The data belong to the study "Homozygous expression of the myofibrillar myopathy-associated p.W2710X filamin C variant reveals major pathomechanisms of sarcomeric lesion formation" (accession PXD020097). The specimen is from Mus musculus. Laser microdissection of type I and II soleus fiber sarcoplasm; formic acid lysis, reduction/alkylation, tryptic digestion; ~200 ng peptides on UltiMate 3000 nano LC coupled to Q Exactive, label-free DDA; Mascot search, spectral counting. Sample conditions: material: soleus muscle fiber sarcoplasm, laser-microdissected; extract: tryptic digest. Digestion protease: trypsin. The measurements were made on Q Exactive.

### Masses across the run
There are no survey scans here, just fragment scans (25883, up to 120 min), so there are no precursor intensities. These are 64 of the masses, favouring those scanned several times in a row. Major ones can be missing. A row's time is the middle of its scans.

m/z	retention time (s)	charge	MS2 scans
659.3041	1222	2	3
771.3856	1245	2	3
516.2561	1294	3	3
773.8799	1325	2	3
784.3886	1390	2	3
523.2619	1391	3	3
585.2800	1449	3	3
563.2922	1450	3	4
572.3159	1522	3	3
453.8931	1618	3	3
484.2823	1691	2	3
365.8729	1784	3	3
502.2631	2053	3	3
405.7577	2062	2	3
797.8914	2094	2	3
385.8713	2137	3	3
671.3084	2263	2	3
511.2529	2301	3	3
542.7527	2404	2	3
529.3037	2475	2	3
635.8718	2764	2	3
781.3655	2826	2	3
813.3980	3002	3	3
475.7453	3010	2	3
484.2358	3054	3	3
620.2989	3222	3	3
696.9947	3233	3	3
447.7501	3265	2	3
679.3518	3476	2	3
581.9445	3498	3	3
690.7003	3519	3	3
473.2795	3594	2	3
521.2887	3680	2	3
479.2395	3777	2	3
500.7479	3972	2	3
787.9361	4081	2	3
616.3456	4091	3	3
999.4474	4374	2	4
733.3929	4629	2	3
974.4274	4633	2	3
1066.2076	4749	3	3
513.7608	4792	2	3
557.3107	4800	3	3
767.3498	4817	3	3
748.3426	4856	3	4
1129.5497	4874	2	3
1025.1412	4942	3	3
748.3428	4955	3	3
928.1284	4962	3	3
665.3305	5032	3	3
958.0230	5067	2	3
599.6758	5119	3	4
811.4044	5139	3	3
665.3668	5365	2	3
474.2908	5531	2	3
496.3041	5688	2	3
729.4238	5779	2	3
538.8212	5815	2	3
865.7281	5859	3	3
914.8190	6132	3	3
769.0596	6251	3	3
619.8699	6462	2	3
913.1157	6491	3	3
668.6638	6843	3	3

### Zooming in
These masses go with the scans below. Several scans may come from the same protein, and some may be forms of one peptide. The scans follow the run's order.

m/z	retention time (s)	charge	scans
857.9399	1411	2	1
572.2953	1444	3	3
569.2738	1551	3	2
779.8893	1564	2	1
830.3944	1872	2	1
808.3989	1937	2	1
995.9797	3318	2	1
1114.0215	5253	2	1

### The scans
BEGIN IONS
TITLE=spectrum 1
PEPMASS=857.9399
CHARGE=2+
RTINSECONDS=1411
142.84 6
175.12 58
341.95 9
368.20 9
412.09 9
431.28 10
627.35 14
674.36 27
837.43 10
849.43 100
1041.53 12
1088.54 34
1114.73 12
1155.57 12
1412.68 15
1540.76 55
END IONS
What it could be:
1. VRELEGEVENEQKR (0.90)
Protein: Myosin-1 (Myh1, Q5SX40) (or a close relative)
Fragment ions: y_1 at 175.12, y_3 at 431.28, y_5 at 674.36, y_9 at 1088.54, b_5 at 627.35, b_9 at 1041.53, b_10 at 1155.57, b_12 at 1412.68, b_13 at 1540.76, b_3-NH3 at 368.20, precursor-NH3²⁺ at 849.43

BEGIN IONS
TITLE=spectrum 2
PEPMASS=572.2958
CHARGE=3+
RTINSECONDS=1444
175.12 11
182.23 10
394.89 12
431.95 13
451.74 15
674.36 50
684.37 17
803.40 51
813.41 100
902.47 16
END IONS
What it could be:
1. VRELEGEVENEQKR (0.90)
Protein: Myosin-1 (Myh1, Q5SX40) (or a close relative)
Fragment ions: y_1 at 175.12, y_5 at 674.36, y_6 at 803.40, y_7 at 902.47, y_7²⁺ at 451.74, b_6 at 684.37, b_7 at 813.41

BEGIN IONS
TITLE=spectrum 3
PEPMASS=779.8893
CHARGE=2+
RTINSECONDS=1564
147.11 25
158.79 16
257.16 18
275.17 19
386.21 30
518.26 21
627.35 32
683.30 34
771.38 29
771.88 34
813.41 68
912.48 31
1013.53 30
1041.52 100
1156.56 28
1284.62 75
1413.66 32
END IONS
Relative to scan 1, the neutral mass is about 156.10 Da lighter. Shared peaks include that scan's b_5 and b_9. Shifted by that mass: scan 1's y_3 to 275.17 (y_2 here), y_5 to 518.26 (y_4 here).
What it could be:
1. VRELEGEVENEQK (0.99)
Protein: Myosin-1 (Myh1, Q5SX40) (or a close relative)
Fragment ions: y_1 at 147.11, y_2 at 275.17, y_4 at 518.26, b_5 at 627.35, b_7 at 813.41, b_8 at 912.48, b_9 at 1041.52, b_11 at 1284.62, y_2-H2O at 257.16, y_3-H2O at 386.21, a_9 at 1013.53, precursor-NH3²⁺ at 771.38, precursor-NH3²⁺+i at 771.88

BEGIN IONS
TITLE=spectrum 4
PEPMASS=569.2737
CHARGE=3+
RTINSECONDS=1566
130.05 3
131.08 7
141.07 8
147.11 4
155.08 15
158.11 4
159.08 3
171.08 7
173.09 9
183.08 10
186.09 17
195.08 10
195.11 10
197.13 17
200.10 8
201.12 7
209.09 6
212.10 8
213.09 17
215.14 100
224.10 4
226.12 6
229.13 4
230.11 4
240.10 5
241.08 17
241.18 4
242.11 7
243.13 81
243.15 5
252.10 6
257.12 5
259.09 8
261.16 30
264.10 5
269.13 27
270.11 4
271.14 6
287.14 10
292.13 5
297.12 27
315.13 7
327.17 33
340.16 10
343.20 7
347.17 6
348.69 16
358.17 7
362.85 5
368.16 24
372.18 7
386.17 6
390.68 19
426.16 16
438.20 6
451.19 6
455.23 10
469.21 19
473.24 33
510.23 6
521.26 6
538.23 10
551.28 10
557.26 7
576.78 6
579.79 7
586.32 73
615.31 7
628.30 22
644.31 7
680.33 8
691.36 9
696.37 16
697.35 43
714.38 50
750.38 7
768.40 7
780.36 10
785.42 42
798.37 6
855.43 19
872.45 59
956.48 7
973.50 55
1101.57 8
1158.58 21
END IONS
What it could be: no reliable match

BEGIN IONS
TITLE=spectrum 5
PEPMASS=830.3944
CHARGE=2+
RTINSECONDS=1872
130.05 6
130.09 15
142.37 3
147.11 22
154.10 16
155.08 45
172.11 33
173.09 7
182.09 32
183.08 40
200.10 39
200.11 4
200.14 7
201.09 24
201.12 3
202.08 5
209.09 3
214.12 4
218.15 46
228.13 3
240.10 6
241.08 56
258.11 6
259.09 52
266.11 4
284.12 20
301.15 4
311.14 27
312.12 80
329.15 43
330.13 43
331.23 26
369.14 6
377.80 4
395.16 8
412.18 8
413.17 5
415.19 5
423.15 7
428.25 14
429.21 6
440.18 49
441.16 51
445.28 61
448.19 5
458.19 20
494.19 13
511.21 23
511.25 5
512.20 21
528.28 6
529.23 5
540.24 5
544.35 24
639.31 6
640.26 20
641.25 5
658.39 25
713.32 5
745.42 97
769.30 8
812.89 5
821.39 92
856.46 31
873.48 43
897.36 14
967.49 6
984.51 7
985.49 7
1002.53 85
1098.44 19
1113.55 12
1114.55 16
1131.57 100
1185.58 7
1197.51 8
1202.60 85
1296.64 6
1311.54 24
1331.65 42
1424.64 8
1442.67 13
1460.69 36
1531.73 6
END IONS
What it could be:
1. QAEEAEEQSNVNLAK (0.99)
Protein: Myosin-1 (Myh1, Q5SX40) (or a close relative)
Fragment ions: y_1 at 147.11, y_2 at 218.15, y_3 at 331.23, y_4 at 445.28, y_5 at 544.35, y_6 at 658.39, y_7 at 745.42, y_8 at 873.48, y_9 at 1002.53, y_10 at 1131.57, y_11 at 1202.60, y_12 at 1331.65, y_13 at 1460.69, y_14 at 1531.73, b_2 at 200.10, b_3 at 329.15, b_4 at 458.19, b_5 at 529.23, y_1-NH3 at 130.09, y_2-H2O at 200.14, y_2-NH3 at 201.12, y_4-NH3 at 428.25, y_8-NH3 at 856.46, y_9-H2O at 984.51, y_9-NH3 at 985.49, y_10-H2O at 1113.55, y_11-NH3 at 1185.58, y_13-H2O at 1442.67, b_2-H2O at 182.09, b_2-NH3 at 183.08, b_3-H2O at 311.14, b_3-NH3 at 312.12, b_4-H2O at 440.18, b_4-NH3 at 441.16, b_5-H2O at 511.21, b_5-NH3 at 512.20, b_6-H2O at 640.26, b_7-H2O at 769.30, b_8-H2O at 897.36, b_10-H2O at 1098.44, b_11-H2O at 1197.51, b_12-H2O at 1311.54, b_13-H2O at 1424.64, a_2 at 172.11, a_3 at 301.15, precursor-H2O²⁺ at 821.39, internal-AE-CO at 173.09, internal-AE at 201.09, internal-SN at 202.08, internal-NV at 214.12, internal-NL at 228.13, internal-EQ-H2O at 240.10, internal-EE-H2O at 241.08, internal-EQ at 258.11, internal-EE at 259.09, internal-AEE at 330.13, internal-SNVN at 415.19, internal-QSNV at 429.21, y_10-H2O+i at 1114.55

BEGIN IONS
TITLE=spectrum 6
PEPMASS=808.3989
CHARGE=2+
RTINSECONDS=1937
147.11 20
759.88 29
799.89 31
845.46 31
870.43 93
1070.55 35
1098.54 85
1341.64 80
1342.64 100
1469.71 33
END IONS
What it could be:
1. VRELENEVENEQK (0.75)
Protein: Myosin-4 (Myh4, Q5SX39), if the peptide is right
Fragment ions: y_1 at 147.11, b_7 at 870.43, b_9 at 1098.54, b_11 at 1341.64, b_12 at 1469.71, y_11-H2O at 1342.64, a_9 at 1070.55, precursor-NH3²⁺ at 799.89

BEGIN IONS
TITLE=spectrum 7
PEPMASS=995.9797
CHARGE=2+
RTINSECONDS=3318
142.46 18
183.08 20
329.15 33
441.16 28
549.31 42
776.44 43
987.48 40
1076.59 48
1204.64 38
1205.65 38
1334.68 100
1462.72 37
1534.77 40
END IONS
What it could be:
1. QAEEAEEQSNVNLAK[Formyl]FR (0.40)
Protein: Myosin-1 (Myh1, Q5SX40) (or a close relative), if the peptide is right
Fragment ions: y_4 at 549.31, y_6 at 776.44, y_9 at 1076.59, y_10 at 1204.64, y_12 at 1462.72, b_3 at 329.15, b_2-NH3 at 183.08, b_4-NH3 at 441.16, y_10+i at 1205.65

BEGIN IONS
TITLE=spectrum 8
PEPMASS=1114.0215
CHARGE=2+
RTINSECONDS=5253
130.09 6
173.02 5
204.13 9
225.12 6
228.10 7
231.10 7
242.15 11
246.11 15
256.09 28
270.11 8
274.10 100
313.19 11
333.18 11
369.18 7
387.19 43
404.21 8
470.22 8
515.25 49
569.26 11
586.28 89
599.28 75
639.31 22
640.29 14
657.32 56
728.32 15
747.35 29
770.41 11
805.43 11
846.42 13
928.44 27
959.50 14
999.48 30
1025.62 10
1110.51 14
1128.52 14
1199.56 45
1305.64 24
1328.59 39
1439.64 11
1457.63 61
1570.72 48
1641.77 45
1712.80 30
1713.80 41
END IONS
What it could be:
1. [Carbamidomethyl]-SELQAALEEAEASLEHEEGK (0.65)
2. SE[Carbamidomethyl]LQAALEEAEASLEHEEGK (0.10)
Same sequence; the site is what is uncertain.
Protein: Myosin-1 (Myh1, Q5SX40), if the peptide is right
Fragment ions for the first candidate: y_2 at 204.13, y_3 at 333.18, y_5 at 599.28, y_6 at 728.32, y_8 at 928.44, y_9 at 999.48, y_10 at 1128.52, y_11 at 1199.56, y_12 at 1328.59, y_13 at 1457.63, y_14 at 1570.72, y_15 at 1641.77, y_16 at 1712.80, b_2 at 274.10, b_3 at 387.19, b_4 at 515.25, b_5 at 586.28, b_6 at 657.32, b_7 at 770.41, y_1-NH3 at 130.09, y_10-H2O at 1110.51, y_13-H2O at 1439.64, b_2-H2O at 256.09, b_3-H2O at 369.18, b_5-NH3 at 569.26, b_6-H2O at 639.31, b_6-NH3 at 640.29, a_2 at 246.11, internal-LQ at 242.15, internal-LQA at 313.19, y_16+i at 1713.80

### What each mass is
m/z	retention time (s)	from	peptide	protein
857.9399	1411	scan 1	VRELEGEVENEQKR	Myh1 (or a close relative)
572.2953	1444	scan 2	VRELEGEVENEQKR	Myh1 (or a close relative)
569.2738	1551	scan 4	not assigned	-
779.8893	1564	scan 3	VRELEGEVENEQK	Myh1 (or a close relative)
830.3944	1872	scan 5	QAEEAEEQSNVNLAK	Myh1 (or a close relative)
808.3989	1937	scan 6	VRELENEVENEQK (uncertain)	Myh4, if the peptide is right
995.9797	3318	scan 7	QAEEAEEQSNVNLAK[Formyl]FR (only a guess)	Myh1 (or a close relative), if the peptide is right
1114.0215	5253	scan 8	[Carbamidomethyl]-SELQAALEEAEASLEHEEGK (uncertain)	Myh1, if the peptide is right

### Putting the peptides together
- Scans 1, 2, 3 and 5: 3 peptides of Myosin-1 (Myh1, Q5SX40). These scans cover residues 1826-1839 and 1888-1902 of its 1942 residues. Each could also come from a close relative. Scans 7 and 8 may belong here too.